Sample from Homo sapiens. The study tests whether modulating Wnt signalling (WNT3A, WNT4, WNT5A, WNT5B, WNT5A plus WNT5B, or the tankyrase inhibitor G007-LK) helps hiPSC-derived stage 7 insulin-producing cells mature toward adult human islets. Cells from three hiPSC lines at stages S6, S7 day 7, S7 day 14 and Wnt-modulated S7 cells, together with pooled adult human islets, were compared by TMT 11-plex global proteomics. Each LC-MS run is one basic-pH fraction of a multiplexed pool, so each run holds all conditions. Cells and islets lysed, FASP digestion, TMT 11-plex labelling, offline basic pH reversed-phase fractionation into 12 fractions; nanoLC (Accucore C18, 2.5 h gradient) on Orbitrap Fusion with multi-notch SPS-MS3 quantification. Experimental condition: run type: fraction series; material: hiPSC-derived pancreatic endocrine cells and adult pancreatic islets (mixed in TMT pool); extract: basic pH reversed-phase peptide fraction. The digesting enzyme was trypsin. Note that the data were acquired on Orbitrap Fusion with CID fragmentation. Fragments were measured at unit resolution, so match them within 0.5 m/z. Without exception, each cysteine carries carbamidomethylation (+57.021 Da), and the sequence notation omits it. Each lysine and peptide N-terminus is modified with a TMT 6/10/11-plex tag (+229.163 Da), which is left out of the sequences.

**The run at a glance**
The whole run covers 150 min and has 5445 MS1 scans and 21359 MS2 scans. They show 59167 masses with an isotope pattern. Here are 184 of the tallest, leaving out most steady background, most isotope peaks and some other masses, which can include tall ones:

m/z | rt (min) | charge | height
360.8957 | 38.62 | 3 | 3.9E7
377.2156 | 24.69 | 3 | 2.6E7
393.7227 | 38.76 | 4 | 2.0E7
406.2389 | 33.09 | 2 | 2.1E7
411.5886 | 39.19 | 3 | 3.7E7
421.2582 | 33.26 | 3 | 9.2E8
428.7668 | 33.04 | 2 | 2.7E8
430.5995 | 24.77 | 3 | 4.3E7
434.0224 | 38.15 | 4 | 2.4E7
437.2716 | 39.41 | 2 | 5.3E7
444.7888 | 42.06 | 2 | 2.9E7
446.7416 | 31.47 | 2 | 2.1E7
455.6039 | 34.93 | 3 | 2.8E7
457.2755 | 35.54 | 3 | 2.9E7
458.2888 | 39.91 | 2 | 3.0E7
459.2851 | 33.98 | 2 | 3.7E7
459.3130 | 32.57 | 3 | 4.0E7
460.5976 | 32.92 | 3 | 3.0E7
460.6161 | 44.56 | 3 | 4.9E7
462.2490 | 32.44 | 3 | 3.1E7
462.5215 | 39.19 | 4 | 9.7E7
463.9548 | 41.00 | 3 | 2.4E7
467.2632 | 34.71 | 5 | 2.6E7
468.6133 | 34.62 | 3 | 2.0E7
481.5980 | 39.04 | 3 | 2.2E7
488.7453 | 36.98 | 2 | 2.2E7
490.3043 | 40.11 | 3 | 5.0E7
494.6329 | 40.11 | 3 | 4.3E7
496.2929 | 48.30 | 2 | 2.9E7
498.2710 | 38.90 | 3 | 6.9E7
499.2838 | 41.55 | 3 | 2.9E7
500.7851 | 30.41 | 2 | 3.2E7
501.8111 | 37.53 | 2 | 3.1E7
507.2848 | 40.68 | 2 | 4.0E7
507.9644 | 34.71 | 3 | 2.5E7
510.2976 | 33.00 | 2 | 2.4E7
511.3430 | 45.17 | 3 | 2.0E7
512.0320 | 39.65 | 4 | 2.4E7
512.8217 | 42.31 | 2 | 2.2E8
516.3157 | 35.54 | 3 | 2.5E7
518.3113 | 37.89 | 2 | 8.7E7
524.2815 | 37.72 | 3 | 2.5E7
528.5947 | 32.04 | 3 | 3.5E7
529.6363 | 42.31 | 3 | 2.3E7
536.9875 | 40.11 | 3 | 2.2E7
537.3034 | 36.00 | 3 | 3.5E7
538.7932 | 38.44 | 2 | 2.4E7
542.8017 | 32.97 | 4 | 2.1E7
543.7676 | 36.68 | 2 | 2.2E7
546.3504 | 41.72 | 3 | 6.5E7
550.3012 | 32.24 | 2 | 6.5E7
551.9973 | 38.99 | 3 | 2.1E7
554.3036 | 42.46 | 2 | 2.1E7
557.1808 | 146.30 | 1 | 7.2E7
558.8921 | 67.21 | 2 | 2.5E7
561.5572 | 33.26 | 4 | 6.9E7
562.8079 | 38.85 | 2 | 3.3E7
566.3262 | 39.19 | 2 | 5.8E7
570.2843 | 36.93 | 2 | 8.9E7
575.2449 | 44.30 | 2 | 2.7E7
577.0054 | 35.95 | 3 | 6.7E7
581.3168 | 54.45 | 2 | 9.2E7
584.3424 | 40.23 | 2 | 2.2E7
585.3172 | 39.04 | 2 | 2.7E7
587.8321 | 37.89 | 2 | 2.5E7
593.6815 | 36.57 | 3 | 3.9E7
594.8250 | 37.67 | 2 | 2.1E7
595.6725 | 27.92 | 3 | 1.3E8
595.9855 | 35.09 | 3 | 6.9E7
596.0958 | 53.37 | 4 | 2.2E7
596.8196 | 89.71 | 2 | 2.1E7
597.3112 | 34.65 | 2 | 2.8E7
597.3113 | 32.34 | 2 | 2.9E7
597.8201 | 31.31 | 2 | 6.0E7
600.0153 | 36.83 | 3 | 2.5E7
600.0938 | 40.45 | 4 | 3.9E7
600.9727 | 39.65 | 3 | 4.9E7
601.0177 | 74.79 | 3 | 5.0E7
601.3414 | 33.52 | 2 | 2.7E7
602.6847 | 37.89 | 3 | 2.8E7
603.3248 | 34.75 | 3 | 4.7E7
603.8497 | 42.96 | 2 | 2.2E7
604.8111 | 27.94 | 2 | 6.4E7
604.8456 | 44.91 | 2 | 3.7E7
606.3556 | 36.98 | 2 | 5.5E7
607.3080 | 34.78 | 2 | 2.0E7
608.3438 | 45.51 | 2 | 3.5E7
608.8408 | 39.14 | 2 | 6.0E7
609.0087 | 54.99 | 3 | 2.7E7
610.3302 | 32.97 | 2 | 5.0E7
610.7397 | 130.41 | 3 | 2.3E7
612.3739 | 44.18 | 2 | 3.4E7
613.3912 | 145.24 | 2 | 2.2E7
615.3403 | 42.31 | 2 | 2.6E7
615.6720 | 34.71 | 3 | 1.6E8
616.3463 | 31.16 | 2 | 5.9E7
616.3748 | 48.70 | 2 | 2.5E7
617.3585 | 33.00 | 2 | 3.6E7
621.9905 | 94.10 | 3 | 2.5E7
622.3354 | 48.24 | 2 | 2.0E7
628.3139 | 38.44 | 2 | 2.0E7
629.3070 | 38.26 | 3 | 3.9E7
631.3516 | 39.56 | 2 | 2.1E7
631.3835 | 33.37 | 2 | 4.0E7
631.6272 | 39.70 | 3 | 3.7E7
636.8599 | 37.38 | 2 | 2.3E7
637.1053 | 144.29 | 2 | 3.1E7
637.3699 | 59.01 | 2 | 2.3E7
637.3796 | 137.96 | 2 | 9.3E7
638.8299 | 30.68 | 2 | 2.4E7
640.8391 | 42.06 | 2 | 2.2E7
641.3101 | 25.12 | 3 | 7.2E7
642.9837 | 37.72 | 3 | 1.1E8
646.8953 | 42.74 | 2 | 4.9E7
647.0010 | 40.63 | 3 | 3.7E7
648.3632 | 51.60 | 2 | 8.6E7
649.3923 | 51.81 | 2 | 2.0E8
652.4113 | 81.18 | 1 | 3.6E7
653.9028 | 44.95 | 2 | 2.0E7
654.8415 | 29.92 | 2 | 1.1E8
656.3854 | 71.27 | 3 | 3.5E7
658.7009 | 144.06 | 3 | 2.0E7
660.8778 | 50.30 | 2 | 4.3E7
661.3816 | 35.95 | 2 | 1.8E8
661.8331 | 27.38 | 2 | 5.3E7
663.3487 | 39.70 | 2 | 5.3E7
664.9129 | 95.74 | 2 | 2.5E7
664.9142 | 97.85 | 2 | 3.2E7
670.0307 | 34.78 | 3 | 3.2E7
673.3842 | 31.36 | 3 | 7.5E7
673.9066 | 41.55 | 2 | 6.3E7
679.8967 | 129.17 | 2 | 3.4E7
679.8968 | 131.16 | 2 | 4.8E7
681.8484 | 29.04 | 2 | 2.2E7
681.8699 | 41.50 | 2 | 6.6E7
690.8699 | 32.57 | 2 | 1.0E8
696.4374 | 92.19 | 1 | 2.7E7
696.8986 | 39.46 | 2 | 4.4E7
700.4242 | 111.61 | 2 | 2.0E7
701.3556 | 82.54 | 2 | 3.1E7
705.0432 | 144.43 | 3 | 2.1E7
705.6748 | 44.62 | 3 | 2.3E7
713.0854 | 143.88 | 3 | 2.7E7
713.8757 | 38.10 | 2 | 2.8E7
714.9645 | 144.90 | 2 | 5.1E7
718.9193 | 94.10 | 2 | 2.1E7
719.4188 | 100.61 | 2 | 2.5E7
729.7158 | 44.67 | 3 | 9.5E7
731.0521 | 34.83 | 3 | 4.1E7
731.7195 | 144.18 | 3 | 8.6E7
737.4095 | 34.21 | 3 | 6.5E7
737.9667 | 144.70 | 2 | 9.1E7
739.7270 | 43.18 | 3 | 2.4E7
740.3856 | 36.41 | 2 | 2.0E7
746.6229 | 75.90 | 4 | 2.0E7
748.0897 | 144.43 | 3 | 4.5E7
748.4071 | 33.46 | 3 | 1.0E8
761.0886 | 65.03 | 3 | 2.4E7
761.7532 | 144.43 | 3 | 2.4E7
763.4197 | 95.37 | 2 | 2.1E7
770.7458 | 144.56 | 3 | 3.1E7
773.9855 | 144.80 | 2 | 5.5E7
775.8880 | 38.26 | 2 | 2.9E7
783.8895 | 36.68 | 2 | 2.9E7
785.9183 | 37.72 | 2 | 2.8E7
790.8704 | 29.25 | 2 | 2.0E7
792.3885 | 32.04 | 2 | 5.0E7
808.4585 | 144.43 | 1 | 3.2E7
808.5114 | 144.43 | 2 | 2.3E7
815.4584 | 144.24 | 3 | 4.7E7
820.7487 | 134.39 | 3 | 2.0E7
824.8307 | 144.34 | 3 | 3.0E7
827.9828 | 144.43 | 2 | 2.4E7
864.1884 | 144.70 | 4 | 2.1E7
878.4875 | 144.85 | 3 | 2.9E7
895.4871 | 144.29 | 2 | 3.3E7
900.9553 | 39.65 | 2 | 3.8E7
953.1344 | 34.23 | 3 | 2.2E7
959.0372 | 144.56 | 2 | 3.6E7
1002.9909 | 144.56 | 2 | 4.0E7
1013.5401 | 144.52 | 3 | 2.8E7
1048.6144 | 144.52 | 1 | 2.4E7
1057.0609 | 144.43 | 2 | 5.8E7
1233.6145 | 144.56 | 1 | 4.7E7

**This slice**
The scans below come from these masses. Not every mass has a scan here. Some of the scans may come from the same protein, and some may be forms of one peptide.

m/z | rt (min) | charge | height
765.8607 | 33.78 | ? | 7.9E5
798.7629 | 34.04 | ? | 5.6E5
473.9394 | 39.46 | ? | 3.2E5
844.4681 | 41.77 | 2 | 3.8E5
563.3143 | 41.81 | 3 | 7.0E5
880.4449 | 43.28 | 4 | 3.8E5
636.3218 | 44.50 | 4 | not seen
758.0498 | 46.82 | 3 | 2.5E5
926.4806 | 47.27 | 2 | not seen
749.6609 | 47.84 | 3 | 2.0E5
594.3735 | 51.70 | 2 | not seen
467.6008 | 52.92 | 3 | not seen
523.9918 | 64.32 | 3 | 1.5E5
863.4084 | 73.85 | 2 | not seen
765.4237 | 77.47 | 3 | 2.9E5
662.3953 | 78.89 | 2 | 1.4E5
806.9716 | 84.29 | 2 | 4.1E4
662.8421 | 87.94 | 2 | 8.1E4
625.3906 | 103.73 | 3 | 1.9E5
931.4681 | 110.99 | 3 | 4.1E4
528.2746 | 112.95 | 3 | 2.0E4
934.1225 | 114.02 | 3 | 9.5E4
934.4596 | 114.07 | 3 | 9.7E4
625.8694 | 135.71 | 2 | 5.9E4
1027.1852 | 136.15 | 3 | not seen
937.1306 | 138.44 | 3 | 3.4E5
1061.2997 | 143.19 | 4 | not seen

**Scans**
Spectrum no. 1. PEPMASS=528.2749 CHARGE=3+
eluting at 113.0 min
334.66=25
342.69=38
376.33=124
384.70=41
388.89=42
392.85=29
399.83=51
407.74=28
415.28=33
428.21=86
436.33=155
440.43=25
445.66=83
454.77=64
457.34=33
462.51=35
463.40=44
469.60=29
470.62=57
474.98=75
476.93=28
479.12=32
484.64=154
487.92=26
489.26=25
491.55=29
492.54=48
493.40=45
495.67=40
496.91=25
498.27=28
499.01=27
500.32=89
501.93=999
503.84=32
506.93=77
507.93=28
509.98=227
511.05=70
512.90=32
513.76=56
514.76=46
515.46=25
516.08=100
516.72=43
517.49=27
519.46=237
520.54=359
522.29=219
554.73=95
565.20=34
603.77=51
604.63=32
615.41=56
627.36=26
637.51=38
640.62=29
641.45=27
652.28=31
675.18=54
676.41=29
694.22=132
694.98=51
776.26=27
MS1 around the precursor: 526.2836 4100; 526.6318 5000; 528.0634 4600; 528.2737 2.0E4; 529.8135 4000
Shortlist:
- NMSLTLEDFQR (prob. 95%)
What each peak is: 565.20: y4; 694.22: y5; 554.73: y9^2; 675.18: b4; 776.26: b5; 509.98: b7^2; 436.33: b6-H2O^2; 445.66: y7-H2O^2 or b6^2; 522.29: p-H2O^3

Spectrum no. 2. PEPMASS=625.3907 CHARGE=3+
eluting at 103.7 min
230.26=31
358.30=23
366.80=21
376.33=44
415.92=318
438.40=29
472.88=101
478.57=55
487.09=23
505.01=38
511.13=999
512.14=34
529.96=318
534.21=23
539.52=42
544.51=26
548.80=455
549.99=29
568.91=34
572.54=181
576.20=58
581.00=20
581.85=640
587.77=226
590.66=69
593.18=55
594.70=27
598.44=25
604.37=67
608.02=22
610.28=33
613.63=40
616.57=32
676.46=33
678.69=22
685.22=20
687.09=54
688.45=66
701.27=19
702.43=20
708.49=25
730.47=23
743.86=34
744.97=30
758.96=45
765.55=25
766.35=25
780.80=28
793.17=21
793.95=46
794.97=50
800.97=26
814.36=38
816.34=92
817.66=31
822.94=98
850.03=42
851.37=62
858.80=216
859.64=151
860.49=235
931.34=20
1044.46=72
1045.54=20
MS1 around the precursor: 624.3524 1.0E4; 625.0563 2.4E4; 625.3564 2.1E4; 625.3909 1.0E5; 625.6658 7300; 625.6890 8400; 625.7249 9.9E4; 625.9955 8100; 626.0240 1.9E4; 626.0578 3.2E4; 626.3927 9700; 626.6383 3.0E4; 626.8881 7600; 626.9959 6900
Shortlist:
- QKDIDKDLVI (prob. 90%)
What each peak is: 816.34: y5; 758.96: y9^2; 415.92: b3^2; 529.96: b5^2; 708.49: b6^2; 511.13: b7^3; 822.94: b8^2; 548.80: b8^3; 581.85: b9^3

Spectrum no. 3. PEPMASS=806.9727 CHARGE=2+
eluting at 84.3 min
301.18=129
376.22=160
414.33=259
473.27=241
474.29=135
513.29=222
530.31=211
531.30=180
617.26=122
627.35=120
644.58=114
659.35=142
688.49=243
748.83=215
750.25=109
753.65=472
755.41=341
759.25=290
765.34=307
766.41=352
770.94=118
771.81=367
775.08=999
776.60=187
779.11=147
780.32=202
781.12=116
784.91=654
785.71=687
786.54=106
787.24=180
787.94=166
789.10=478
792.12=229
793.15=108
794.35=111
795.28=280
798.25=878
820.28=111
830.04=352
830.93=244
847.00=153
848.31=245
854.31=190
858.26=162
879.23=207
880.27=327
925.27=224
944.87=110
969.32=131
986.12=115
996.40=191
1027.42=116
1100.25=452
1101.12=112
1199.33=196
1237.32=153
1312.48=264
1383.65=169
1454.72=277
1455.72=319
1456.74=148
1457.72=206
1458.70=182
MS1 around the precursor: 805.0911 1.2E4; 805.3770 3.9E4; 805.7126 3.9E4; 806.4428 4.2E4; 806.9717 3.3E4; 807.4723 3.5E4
Shortlist:
- ALVNQVAATVQNR (prob. 99%)
What each peak is: 617.26: y5; 759.25: y7; 858.26: y8; 1100.25: y10; 1199.33: y11; 1312.48: y12; 301.18: b1; 414.33: b2; 513.29: b3; 627.35: b4; 755.41: b5; 854.31: b6; 925.27: b7; 996.40: b8; 969.32: y9-NH3; 798.25: p-H2O^2; 1101.12: y10 M+1

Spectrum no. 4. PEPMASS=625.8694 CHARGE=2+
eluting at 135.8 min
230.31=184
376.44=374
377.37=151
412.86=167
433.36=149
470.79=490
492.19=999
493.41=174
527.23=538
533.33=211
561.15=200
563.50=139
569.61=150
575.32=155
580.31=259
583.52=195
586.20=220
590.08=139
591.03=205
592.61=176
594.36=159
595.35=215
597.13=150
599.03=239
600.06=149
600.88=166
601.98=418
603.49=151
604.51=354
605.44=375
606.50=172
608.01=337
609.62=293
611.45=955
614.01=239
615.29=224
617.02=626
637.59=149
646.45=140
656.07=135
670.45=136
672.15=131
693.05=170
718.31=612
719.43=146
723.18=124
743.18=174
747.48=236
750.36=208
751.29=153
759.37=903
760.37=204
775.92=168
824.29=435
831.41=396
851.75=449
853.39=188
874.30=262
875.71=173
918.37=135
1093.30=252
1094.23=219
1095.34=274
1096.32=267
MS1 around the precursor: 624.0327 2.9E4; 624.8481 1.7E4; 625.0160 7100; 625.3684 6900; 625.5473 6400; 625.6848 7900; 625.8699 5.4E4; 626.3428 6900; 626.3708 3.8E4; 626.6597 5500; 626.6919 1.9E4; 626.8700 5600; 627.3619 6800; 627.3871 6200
Shortlist:
- FDLLISSAR (prob. 99%)
What each peak is: 533.33: y5; 646.45: y6; 759.37: y7; 874.30: y8; 492.19: b2; 605.44: b3; 718.31: b4; 831.41: b5; 918.37: b6; 617.02: p-H2O^2; 606.50: b3 M+1; 719.43: b4 M+1; 760.37: y7 M+1

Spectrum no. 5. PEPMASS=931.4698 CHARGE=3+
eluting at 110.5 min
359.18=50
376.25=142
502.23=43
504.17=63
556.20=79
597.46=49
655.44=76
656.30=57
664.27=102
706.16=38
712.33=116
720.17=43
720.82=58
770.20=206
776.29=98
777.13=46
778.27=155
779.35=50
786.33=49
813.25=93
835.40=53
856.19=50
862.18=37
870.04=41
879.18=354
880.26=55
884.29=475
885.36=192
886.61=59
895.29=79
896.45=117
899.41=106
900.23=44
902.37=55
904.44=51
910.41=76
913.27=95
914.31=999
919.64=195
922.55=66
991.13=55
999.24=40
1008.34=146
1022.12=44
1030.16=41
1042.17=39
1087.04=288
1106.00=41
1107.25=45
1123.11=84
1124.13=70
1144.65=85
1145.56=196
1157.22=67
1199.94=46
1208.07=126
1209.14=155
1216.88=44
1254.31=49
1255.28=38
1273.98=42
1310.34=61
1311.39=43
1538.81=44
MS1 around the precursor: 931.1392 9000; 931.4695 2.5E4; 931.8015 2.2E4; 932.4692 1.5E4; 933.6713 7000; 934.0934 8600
Shortlist:
- SNAPITAPTEVEVMDETNCQK (prob. 99%)
What each peak is: 376.25: y1; 504.17: y2; 664.27: y3; 778.27: y4; 879.18: y5; 1008.34: y6; 1123.11: y7; 1254.31: y8; 502.23: b3; 712.33: b5; 813.25: b6; 884.29: b7; 720.17: b12^2; 1538.81: b13; 770.20: b13^2; 835.40: b14^2; 1144.65: b19^2; 1209.14: b20^2; 359.18: y1-NH3; 1199.94: b20-H2O^2; 779.35: y4 M+1; 880.26: y5 M+1; 885.36: b7 M+1; 1124.13: y7 M+1; 1255.28: y8 M+1

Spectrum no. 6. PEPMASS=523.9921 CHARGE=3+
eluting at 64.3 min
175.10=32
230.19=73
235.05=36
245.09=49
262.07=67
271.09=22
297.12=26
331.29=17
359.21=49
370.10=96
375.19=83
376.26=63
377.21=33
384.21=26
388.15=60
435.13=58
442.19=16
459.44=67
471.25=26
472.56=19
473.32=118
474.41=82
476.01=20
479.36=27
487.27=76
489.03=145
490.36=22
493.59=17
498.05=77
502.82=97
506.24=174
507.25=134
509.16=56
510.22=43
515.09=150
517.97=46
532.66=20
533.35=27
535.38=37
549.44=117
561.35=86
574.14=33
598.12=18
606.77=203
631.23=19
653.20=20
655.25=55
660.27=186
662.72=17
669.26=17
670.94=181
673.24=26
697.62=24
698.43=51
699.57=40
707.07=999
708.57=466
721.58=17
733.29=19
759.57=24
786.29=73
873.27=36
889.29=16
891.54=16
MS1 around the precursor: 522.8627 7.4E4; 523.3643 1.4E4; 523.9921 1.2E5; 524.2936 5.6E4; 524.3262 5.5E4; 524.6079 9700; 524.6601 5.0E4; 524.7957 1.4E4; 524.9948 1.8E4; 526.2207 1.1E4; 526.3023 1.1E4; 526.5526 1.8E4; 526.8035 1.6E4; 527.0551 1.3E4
Shortlist:
- EFFSKPK (prob. 90%)
What each peak is: 473.32: y2; 459.44: y4^2; 606.77: y6^2; 506.24: b2; 653.20: b3; 549.44: b5^2

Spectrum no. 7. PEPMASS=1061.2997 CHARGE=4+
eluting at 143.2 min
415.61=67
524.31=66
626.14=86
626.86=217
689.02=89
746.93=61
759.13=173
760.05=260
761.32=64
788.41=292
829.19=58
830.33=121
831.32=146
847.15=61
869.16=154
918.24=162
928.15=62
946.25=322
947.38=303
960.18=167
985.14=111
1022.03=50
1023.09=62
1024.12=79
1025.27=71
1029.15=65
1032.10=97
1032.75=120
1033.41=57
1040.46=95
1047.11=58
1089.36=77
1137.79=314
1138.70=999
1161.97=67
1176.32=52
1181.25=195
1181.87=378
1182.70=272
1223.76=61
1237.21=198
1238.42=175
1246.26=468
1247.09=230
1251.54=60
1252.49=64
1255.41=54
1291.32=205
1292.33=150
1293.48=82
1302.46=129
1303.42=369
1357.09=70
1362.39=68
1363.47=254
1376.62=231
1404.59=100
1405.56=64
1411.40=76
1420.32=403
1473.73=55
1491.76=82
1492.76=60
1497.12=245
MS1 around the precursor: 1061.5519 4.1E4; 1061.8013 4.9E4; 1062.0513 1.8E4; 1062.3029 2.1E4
Shortlist:
- SQEGESVTEDISFLESPNPENKDYEEPKK (prob. 99%)
What each peak is: 830.33: y3; 415.61: y3^2; 1251.54: y6; 626.14: y6^2; 1181.87: y14^2; 1246.26: y15^2; 831.32: y15^3; 1302.46: y16^2; 1223.76: y26^3; 760.05: b5; 847.15: b6; 946.25: b7; 1176.32: b9; 1291.32: b10; 1404.59: b11; 1138.70: b19^2; 1237.21: y15-H2O^2; 829.19: b6-H2O; 928.15: b7-H2O; 1032.75: b17^2 or y11^2; 1376.62: y17^2 or a11; 1292.33: b10 M+1; 1405.56: b11 M+1

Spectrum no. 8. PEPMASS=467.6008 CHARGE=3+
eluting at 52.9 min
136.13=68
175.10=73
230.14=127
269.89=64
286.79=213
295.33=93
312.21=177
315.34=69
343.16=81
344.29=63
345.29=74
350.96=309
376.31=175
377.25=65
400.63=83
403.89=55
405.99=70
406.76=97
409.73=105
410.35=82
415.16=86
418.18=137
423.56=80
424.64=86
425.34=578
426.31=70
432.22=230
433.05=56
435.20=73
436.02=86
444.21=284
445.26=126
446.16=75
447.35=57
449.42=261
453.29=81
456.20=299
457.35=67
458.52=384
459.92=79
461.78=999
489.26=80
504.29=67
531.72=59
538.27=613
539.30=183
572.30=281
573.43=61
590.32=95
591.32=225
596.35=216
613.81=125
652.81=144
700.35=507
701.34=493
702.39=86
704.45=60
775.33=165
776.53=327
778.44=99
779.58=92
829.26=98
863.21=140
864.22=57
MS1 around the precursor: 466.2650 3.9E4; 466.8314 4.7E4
Shortlist:
- DVQQYILHR (prob. 99%)
What each peak is: 175.10: y1; 312.21: y2; 425.34: y3; 538.27: y4; 269.89: y4^2; 415.16: y6^2; 345.29: b1; 444.21: b2; 572.30: b3; 700.35: b4; 432.22: b5^2; 489.26: b6^2; 613.81: b8^2; 350.96: b4^2 or y5^2; 461.78: p-H2O^3; 136.13: Y immonium; 539.30: y4 M+1; 573.43: b3 M+1

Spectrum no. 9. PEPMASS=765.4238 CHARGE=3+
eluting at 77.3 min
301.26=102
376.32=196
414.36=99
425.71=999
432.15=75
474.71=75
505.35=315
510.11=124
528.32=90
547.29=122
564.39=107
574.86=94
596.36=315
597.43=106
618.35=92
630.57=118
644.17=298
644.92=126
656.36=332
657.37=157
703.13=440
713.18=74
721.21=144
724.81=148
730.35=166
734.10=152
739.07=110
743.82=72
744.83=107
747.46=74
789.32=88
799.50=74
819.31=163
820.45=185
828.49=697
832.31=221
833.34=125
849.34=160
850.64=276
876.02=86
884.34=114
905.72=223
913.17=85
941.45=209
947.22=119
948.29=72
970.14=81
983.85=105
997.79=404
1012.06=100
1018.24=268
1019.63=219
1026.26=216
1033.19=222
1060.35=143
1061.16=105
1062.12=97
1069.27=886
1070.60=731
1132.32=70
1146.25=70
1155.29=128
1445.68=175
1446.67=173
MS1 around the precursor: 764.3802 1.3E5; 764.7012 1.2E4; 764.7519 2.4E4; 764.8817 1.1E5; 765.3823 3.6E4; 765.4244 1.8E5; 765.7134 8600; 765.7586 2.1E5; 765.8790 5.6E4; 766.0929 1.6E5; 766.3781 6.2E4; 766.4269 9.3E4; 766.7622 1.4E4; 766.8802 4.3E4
Shortlist:
- ALNQYQAQLGEPRPGLGPR (prob. 99%)
What each peak is: 596.36: y6; 849.34: y8; 425.71: y8^2; 574.86: y11^2; 884.34: y16^2; 941.45: y17^2; 997.79: y18^2; 301.26: b1; 414.36: b2; 528.32: b3; 656.36: b4; 819.31: b5; 1445.68: b11; 983.85: b16^2; 1012.06: b17^2; 1060.35: b18^2; 832.31: y8-NH3; 597.43: y6 M+1; 657.37: b4 M+1; 833.34: y8-NH3 M+1; 1446.67: b11 M+1

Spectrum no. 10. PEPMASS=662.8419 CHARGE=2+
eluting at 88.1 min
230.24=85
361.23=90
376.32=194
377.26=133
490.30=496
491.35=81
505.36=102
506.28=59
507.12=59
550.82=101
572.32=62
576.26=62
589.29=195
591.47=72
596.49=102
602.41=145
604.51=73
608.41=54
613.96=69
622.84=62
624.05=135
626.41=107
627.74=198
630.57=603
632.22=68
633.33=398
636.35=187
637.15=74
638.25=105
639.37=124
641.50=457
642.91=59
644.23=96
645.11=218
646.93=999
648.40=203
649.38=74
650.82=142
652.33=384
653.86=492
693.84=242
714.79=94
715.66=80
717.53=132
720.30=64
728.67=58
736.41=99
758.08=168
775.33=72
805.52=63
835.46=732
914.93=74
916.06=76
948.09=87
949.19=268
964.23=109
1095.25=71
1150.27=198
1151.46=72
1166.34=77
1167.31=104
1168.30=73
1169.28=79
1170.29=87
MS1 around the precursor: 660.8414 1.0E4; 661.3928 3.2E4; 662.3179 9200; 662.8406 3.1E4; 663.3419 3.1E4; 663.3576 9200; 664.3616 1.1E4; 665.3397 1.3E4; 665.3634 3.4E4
Shortlist:
- FLVMDEADR (prob. 99%)
What each peak is: 361.23: y3; 736.41: y6; 589.29: b3; 720.30: b4; 490.30: y4 or b2; 835.46: y7 or b5; 653.86: p-H2O^2

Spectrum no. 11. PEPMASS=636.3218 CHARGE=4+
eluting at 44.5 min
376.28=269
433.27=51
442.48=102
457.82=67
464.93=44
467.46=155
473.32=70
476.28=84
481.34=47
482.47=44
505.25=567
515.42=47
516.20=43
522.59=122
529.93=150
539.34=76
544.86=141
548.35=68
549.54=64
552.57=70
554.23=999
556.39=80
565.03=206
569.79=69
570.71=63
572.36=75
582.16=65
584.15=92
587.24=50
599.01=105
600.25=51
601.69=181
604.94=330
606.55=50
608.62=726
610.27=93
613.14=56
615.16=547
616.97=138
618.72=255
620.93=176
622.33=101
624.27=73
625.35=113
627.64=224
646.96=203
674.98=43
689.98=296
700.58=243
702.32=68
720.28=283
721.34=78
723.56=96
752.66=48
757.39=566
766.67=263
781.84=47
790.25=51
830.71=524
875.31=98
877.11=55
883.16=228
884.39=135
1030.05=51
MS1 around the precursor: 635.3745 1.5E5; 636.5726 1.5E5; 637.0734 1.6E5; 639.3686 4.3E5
Shortlist:
- GRRPEHGGPPELFYDETEAR (prob. 99%)
What each peak is: 476.28: y4; 604.94: y5; 720.28: y6; 883.16: y7; 757.39: b12^2; 505.25: b12^3; 830.71: b13^2; 554.23: b13^3; 608.62: b14^3; 582.16: b3-NH3; 700.58: b11^2 or y18^3; 721.34: y6 M+1

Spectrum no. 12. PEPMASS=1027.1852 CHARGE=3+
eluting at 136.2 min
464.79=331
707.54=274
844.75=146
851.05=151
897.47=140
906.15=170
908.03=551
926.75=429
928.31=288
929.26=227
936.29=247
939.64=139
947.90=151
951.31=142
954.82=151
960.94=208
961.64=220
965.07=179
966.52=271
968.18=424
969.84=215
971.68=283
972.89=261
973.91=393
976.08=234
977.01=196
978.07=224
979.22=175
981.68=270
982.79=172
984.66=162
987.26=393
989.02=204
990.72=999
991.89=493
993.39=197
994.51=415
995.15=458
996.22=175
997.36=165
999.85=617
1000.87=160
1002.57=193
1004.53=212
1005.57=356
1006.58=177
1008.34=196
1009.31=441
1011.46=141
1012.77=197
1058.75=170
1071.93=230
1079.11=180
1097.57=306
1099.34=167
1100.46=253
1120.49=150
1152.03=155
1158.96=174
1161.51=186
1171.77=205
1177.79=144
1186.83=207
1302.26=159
Shortlist: no peptide assigned

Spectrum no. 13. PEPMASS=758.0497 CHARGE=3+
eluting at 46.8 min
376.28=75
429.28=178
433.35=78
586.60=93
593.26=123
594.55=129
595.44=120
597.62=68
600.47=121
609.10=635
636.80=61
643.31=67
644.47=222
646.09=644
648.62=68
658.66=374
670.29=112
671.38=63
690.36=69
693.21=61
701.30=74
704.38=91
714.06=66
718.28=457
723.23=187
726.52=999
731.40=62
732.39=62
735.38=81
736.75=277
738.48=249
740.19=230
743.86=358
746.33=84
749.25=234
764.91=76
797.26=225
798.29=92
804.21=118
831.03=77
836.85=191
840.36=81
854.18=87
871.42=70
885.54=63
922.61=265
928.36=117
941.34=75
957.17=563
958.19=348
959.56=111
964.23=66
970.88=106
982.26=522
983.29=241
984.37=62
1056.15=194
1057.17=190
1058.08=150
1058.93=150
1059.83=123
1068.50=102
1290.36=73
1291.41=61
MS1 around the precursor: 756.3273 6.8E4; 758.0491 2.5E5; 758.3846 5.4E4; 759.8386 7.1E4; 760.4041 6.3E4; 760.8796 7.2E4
Shortlist:
- AQPSGPSQPHVCGFCGK (prob. 99%)
What each peak is: 376.28: y1; 593.26: y3; 740.19: y4; 797.26: y5; 957.17: y6; 1056.15: y7; 1290.36: y9; 646.09: y9^2; 922.61: y15^2; 670.29: b5; 854.18: b7; 982.26: b8; 609.10: b10^2; 658.66: b11^2; 738.48: b12^2; 840.36: b14^2; 723.23: y4-NH3; 749.25: b6-H2O; 964.23: b8-H2O; 671.38: b5 M+1; 798.29: y5 M+1; 958.19: y6 M+1; 983.29: b8 M+1; 1291.41: y9 M+1

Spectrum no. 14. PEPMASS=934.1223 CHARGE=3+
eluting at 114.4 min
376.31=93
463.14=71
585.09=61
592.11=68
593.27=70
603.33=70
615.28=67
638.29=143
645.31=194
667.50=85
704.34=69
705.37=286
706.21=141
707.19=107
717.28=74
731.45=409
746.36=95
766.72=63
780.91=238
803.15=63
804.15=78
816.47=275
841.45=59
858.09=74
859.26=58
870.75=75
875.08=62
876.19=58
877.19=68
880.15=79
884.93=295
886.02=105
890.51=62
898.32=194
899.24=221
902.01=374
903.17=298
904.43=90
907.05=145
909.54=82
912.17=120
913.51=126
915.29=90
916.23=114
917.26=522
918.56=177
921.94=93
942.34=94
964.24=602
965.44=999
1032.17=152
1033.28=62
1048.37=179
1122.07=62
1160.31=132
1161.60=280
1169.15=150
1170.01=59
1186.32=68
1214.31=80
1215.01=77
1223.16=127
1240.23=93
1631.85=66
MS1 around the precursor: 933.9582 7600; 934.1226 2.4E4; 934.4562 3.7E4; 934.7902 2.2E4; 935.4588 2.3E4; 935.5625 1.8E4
Shortlist:
- NRDVEETLFQVAHDPDCGDVVR (prob. 99%)
What each peak is: 705.37: y6; 917.26: y8; 1032.17: y9; 1169.15: y10; 585.09: y10^2; 1240.23: y11; 915.29: y16^2; 615.28: b3; 1186.32: b8; 667.50: b9^2; 731.45: b10^2; 780.91: b11^2; 1631.85: b12; 816.47: b12^2; 884.93: b13^2; 942.34: b14^2; 1048.37: b16^2; 1214.31: b19^2; 803.15: y7-NH3; 899.24: y8-H2O; 706.21: y6 M+1; 1033.28: y9 M+1; 1170.01: y10 M+1

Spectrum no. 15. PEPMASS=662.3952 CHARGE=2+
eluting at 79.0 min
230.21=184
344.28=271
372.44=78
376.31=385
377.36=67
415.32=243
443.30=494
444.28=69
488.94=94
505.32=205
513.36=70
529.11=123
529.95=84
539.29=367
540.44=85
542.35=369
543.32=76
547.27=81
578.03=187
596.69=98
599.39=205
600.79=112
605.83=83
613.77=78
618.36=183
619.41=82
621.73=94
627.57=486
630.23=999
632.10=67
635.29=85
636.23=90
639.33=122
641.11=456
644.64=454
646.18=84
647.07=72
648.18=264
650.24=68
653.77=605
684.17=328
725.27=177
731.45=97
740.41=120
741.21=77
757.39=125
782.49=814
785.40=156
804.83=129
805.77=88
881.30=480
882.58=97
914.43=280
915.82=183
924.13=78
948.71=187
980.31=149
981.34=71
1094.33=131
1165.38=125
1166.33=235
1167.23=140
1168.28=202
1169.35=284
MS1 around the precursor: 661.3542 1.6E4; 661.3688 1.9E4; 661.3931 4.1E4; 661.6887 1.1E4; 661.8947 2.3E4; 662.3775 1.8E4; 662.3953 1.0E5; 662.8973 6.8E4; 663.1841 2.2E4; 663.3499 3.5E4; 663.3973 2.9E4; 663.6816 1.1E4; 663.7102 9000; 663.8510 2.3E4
Shortlist:
- NVVGWYK (prob. 99%)
What each peak is: 376.31: y1; 539.29: y2; 782.49: y4; 344.28: b1; 443.30: b2; 542.35: b3; 599.39: b4; 785.40: b5; 415.32: a2; 653.77: p-H2O^2; 377.36: y1 M+1; 444.28: b2 M+1; 540.44: y2 M+1; 543.32: b3 M+1

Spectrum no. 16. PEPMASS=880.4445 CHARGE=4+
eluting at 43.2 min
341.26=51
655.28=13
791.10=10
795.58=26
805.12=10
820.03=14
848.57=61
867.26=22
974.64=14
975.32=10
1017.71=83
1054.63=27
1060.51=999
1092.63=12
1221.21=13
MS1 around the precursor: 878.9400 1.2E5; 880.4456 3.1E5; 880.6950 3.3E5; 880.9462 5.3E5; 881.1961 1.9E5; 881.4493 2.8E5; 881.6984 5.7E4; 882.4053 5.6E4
Shortlist:
- QHQDMPAPRPPGPRPAPPQQEGPPEQQPPQ (prob. 90%)
What each peak is: 341.26: y3; 867.26: b22^3; 1060.51: b27^3; 1017.71: b26^3 or y19^2

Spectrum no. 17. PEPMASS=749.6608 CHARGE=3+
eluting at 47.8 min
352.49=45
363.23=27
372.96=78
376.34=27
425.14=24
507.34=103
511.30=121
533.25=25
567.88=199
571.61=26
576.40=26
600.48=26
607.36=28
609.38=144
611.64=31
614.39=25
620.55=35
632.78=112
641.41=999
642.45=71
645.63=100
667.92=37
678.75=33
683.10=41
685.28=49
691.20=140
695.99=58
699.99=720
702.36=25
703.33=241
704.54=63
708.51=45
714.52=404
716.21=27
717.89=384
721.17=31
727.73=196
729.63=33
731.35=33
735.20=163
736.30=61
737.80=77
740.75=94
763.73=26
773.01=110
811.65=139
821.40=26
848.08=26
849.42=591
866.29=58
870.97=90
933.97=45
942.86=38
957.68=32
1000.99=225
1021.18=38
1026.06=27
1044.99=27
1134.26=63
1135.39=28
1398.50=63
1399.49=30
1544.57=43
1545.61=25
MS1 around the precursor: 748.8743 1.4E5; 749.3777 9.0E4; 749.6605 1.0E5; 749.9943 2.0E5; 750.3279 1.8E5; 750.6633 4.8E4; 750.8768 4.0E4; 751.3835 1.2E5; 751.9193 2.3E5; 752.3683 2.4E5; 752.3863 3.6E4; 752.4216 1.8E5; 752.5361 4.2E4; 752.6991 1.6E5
Shortlist:
- GSDSCLPCDCYPVGSTSR (prob. 99%)
What each peak is: 363.23: y3; 507.34: y5; 703.33: y7; 866.29: y8; 1398.50: y12; 699.99: y12^2; 576.40: b4; 849.42: b6; 1544.57: b11; 773.01: b11^2; 942.86: b15^2; 685.28: y7-H2O; 933.97: b15-H2O^2; 870.97: b13^2 or y15-H2O^2; 1399.49: y12 M+1; 1545.61: b11 M+1

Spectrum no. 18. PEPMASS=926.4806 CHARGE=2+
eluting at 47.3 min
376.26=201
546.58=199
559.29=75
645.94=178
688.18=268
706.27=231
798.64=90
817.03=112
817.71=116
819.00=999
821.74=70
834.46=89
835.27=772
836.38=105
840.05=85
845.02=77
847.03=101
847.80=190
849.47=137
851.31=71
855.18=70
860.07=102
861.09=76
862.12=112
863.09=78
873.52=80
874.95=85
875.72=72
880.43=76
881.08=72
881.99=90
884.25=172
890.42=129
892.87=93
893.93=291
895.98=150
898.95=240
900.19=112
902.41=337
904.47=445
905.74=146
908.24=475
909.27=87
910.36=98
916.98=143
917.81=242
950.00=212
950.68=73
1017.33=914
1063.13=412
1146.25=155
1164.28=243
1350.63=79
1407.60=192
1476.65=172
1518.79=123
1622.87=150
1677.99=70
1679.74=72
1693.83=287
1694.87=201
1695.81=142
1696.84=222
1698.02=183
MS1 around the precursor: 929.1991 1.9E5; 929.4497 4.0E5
Shortlist:
- SQGGETLDECGLK (prob. 99%)
What each peak is: 376.26: y1; 706.27: y4; 835.27: y5; 1063.13: y7; 1164.28: y8; 1350.63: y10; 1407.60: y11; 559.29: b4; 688.18: b5; 902.41: b7; 1017.33: b8; 1146.25: b9; 1476.65: b12; 884.25: b7-H2O; 836.38: y5 M+1

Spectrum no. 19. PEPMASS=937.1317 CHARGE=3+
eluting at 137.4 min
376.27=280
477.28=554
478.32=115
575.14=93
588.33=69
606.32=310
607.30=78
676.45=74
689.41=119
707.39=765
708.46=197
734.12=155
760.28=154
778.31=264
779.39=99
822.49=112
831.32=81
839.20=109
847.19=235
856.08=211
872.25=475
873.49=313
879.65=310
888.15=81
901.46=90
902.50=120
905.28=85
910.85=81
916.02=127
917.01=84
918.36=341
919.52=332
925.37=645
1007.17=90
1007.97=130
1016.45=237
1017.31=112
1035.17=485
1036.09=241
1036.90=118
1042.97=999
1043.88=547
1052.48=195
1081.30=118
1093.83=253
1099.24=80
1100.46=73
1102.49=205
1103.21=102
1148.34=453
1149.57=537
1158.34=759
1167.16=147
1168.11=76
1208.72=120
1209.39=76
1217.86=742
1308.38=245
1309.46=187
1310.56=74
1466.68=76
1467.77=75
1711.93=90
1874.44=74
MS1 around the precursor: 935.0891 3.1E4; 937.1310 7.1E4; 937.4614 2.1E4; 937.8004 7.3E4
Shortlist:
- QWNTLYLCGTDEYGTATETK (prob. 99%)
What each peak is: 376.27: y1; 477.28: y2; 606.32: y3; 707.39: y4; 778.31: y5; 879.65: y6; 831.32: y13^2; 888.15: y14^2; 872.25: b5; 1148.34: b7; 1308.38: b8; 1466.68: b10; 734.12: b10^2; 856.08: b12^2; 1016.45: b15^2; 1052.48: b16^2; 1102.49: b17^2; 1167.16: b18^2; 1217.86: b19^2; 588.33: y3-H2O; 689.41: y4-H2O; 760.28: y5-H2O; 822.49: y13-H2O^2; 1042.97: b16-H2O^2; 1158.34: b18-H2O^2; 1208.72: b19-H2O^2; 478.32: y2 M+1; 607.30: y3 M+1; 708.46: y4 M+1; 779.39: y5 M+1; 1309.46: b8 M+1; 1467.77: b10 M+1

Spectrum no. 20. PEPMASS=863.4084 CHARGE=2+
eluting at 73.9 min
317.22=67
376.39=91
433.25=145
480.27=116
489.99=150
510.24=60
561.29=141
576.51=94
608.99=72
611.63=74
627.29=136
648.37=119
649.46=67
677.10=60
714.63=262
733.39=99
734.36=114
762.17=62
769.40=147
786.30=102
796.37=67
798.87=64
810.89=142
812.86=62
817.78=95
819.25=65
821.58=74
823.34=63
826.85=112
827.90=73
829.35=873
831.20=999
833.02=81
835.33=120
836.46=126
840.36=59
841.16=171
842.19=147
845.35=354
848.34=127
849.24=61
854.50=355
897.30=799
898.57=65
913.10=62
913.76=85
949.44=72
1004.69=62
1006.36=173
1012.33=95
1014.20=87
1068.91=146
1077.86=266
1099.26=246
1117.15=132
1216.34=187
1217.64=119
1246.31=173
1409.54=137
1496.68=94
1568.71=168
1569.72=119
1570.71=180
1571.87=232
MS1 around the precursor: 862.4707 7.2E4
Shortlist:
- SYFSDCQVSTFR (prob. 99%)
What each peak is: 510.24: y4; 897.30: y7; 1012.33: y8; 1246.31: y10; 1409.54: y11; 317.22: b1; 480.27: b2; 627.29: b3; 829.35: b5; 1117.15: b7; 1216.34: b8; 1099.26: y9 or b7-H2O; 854.50: p-H2O^2

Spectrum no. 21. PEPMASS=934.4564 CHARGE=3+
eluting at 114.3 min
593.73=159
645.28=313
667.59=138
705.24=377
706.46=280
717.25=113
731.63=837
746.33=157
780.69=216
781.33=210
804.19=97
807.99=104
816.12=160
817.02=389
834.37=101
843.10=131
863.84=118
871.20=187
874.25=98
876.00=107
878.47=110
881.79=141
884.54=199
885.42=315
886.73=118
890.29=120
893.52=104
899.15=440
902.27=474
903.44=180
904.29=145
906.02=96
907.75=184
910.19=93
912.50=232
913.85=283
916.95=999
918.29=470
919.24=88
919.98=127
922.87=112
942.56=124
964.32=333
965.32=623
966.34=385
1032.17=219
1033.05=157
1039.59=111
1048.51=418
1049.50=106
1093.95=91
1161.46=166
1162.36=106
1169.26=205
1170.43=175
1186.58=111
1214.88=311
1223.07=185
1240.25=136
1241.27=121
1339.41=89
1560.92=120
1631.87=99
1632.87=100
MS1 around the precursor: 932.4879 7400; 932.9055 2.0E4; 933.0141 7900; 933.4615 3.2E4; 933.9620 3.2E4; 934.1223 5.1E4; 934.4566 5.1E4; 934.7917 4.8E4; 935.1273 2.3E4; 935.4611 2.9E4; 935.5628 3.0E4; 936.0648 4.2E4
Shortlist:
- NRDVEETLFQVAHDPDCGDVVR isolated at M+1 (prob. 98%)
What each peak is: 705.24: y6; 916.95: y8; 1032.17: y9; 1169.26: y10; 1240.25: y11; 1339.41: y12; 1186.58: b8; 593.73: b8^2; 731.63: b10^2; 780.69: b11^2; 816.12: b12^2; 885.42: b13^2; 942.56: b14^2; 1048.51: b16^2; 1214.88: b19^2; 807.99: y14^2 or b12-NH3^2; 843.10: b5 or b20^3; 876.00: b13-H2O^2 or b21^3; 1033.05: y9 M+1; 1170.43: y10 M+1; 1241.27: y11 M+1

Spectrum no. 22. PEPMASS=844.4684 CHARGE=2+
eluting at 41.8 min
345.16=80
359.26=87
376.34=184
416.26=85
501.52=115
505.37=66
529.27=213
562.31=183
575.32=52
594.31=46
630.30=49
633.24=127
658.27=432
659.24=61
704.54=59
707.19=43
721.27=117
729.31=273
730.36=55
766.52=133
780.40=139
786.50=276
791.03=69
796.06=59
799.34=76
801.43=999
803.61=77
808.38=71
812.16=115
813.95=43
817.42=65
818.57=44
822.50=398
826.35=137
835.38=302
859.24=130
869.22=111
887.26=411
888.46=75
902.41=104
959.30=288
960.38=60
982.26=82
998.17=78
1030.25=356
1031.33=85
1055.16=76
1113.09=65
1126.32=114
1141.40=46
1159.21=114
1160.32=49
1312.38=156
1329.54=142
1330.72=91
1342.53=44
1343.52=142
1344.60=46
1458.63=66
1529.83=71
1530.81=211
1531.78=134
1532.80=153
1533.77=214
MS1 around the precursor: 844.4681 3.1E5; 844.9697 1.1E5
Shortlist:
- EGLEAGTPAAGEK (prob. 99%)
What each peak is: 376.34: y1; 505.37: y2; 562.31: y3; 633.24: y4; 704.54: y5; 801.43: y6; 902.41: y7; 959.30: y8; 1030.25: y9; 1329.54: y12; 359.26: b1; 416.26: b2; 529.27: b3; 658.27: b4; 729.31: b5; 786.50: b6; 887.26: b7; 1126.32: b10; 1312.38: b12; 1141.40: y10-H2O; 869.22: b7-H2O; 630.30: a4; 835.38: p-H2O^2; 659.24: b4 M+1; 730.36: b5 M+1; 960.38: y8 M+1; 1031.33: y9 M+1; 1330.72: y12 M+1

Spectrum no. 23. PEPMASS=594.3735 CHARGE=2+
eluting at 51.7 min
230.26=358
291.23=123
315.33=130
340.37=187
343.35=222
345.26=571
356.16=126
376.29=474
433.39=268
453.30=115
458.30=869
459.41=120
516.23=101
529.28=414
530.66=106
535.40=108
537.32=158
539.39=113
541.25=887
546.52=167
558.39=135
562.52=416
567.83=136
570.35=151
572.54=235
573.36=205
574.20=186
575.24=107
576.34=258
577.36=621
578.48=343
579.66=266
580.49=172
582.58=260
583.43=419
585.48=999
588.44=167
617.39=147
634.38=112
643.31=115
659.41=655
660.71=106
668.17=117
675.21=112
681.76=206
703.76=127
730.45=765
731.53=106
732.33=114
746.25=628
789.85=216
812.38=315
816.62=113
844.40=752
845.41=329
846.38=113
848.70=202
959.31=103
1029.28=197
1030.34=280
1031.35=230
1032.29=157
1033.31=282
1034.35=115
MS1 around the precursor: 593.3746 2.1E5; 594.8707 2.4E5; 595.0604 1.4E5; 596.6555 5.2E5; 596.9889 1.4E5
Shortlist:
- IDAPSVK (prob. 95%)
What each peak is: 376.29: y1; 562.52: y3; 659.41: y4; 730.45: y5; 343.35: b1; 458.30: b2; 529.28: b3; 812.38: b6; 315.33: a1; 585.48: p-H2O^2; 459.41: b2 M+1; 731.53: y5 M+1

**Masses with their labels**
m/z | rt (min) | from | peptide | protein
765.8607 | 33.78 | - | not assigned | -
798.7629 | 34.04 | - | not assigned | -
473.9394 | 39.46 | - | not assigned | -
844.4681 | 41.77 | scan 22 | EGLEAGTPAAGEK | MED24
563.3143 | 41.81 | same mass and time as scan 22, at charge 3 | EGLEAGTPAAGEK | MED24
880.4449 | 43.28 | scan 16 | QHQDMPAPRPPGPRPAPPQQEGPPEQQPPQ | SEL1L
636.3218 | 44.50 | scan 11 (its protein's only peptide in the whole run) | GRRPEHGGPPELFYDETEAR | BUD23 (rests on one peptide)
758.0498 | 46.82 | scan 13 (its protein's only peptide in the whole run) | AQPSGPSQPHVCGFCGK | ZNF48 (rests on one peptide)
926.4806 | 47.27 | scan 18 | SQGGETLDECGLK | DMXL1
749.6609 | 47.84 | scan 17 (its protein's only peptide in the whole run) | GSDSCLPCDCYPVGSTSR | CELSR3 (rests on one peptide)
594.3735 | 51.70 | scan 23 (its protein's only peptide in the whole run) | IDAPSVK | XPNPEP1 (rests on one peptide)
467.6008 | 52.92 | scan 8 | DVQQYILHR | ANKRD50
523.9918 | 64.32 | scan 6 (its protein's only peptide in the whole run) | EFFSKPK | PRMT2 (rests on one peptide)
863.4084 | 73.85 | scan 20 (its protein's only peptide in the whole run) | SYFSDCQVSTFR | MUC16 (rests on one peptide)
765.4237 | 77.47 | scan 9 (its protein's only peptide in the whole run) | ALNQYQAQLGEPRPGLGPR | P3H3 (rests on one peptide)
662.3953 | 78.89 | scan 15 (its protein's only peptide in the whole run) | NVVGWYK | ABRAXAS1 (rests on one peptide)
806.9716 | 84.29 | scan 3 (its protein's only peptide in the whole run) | ALVNQVAATVQNR | DDX60 (rests on one peptide)
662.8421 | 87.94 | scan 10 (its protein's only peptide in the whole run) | FLVMDEADR | DDX49 (rests on one peptide)
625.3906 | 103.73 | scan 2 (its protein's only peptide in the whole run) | QKDIDKDLVI | SPARC (rests on one peptide)
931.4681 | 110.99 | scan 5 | SNAPITAPTEVEVMDETNCQK | a variant or close relative of CSNK1G2
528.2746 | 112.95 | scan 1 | NMSLTLEDFQR | ANKRD50
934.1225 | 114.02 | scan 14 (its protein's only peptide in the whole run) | NRDVEETLFQVAHDPDCGDVVR | TAMM41 (rests on one peptide)
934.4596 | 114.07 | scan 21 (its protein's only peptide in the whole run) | NRDVEETLFQVAHDPDCGDVVR isolated at M+1 | TAMM41 (rests on one peptide)
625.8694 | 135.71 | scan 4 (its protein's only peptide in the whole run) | FDLLISSAR | GMEB1 (rests on one peptide)
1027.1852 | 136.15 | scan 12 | not assigned | -
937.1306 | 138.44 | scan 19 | QWNTLYLCGTDEYGTATETK | MARS1
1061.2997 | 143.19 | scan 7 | SQEGESVTEDISFLESPNPENKDYEEPKK | SEL1L

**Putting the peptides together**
- Scans 1 and 8: 2 peptides of Ankyrin repeat domain-containing protein 50 (ANKRD50, Q9ULJ7). These scans cover residues 265-273 and 377-387 of its 1429 residues.
- Scans 7 and 16: 2 peptides of Protein sel-1 homolog 1 (SEL1L, Q9UBV2). These scans cover residues 81-109 and 765-794 of its 794 residues.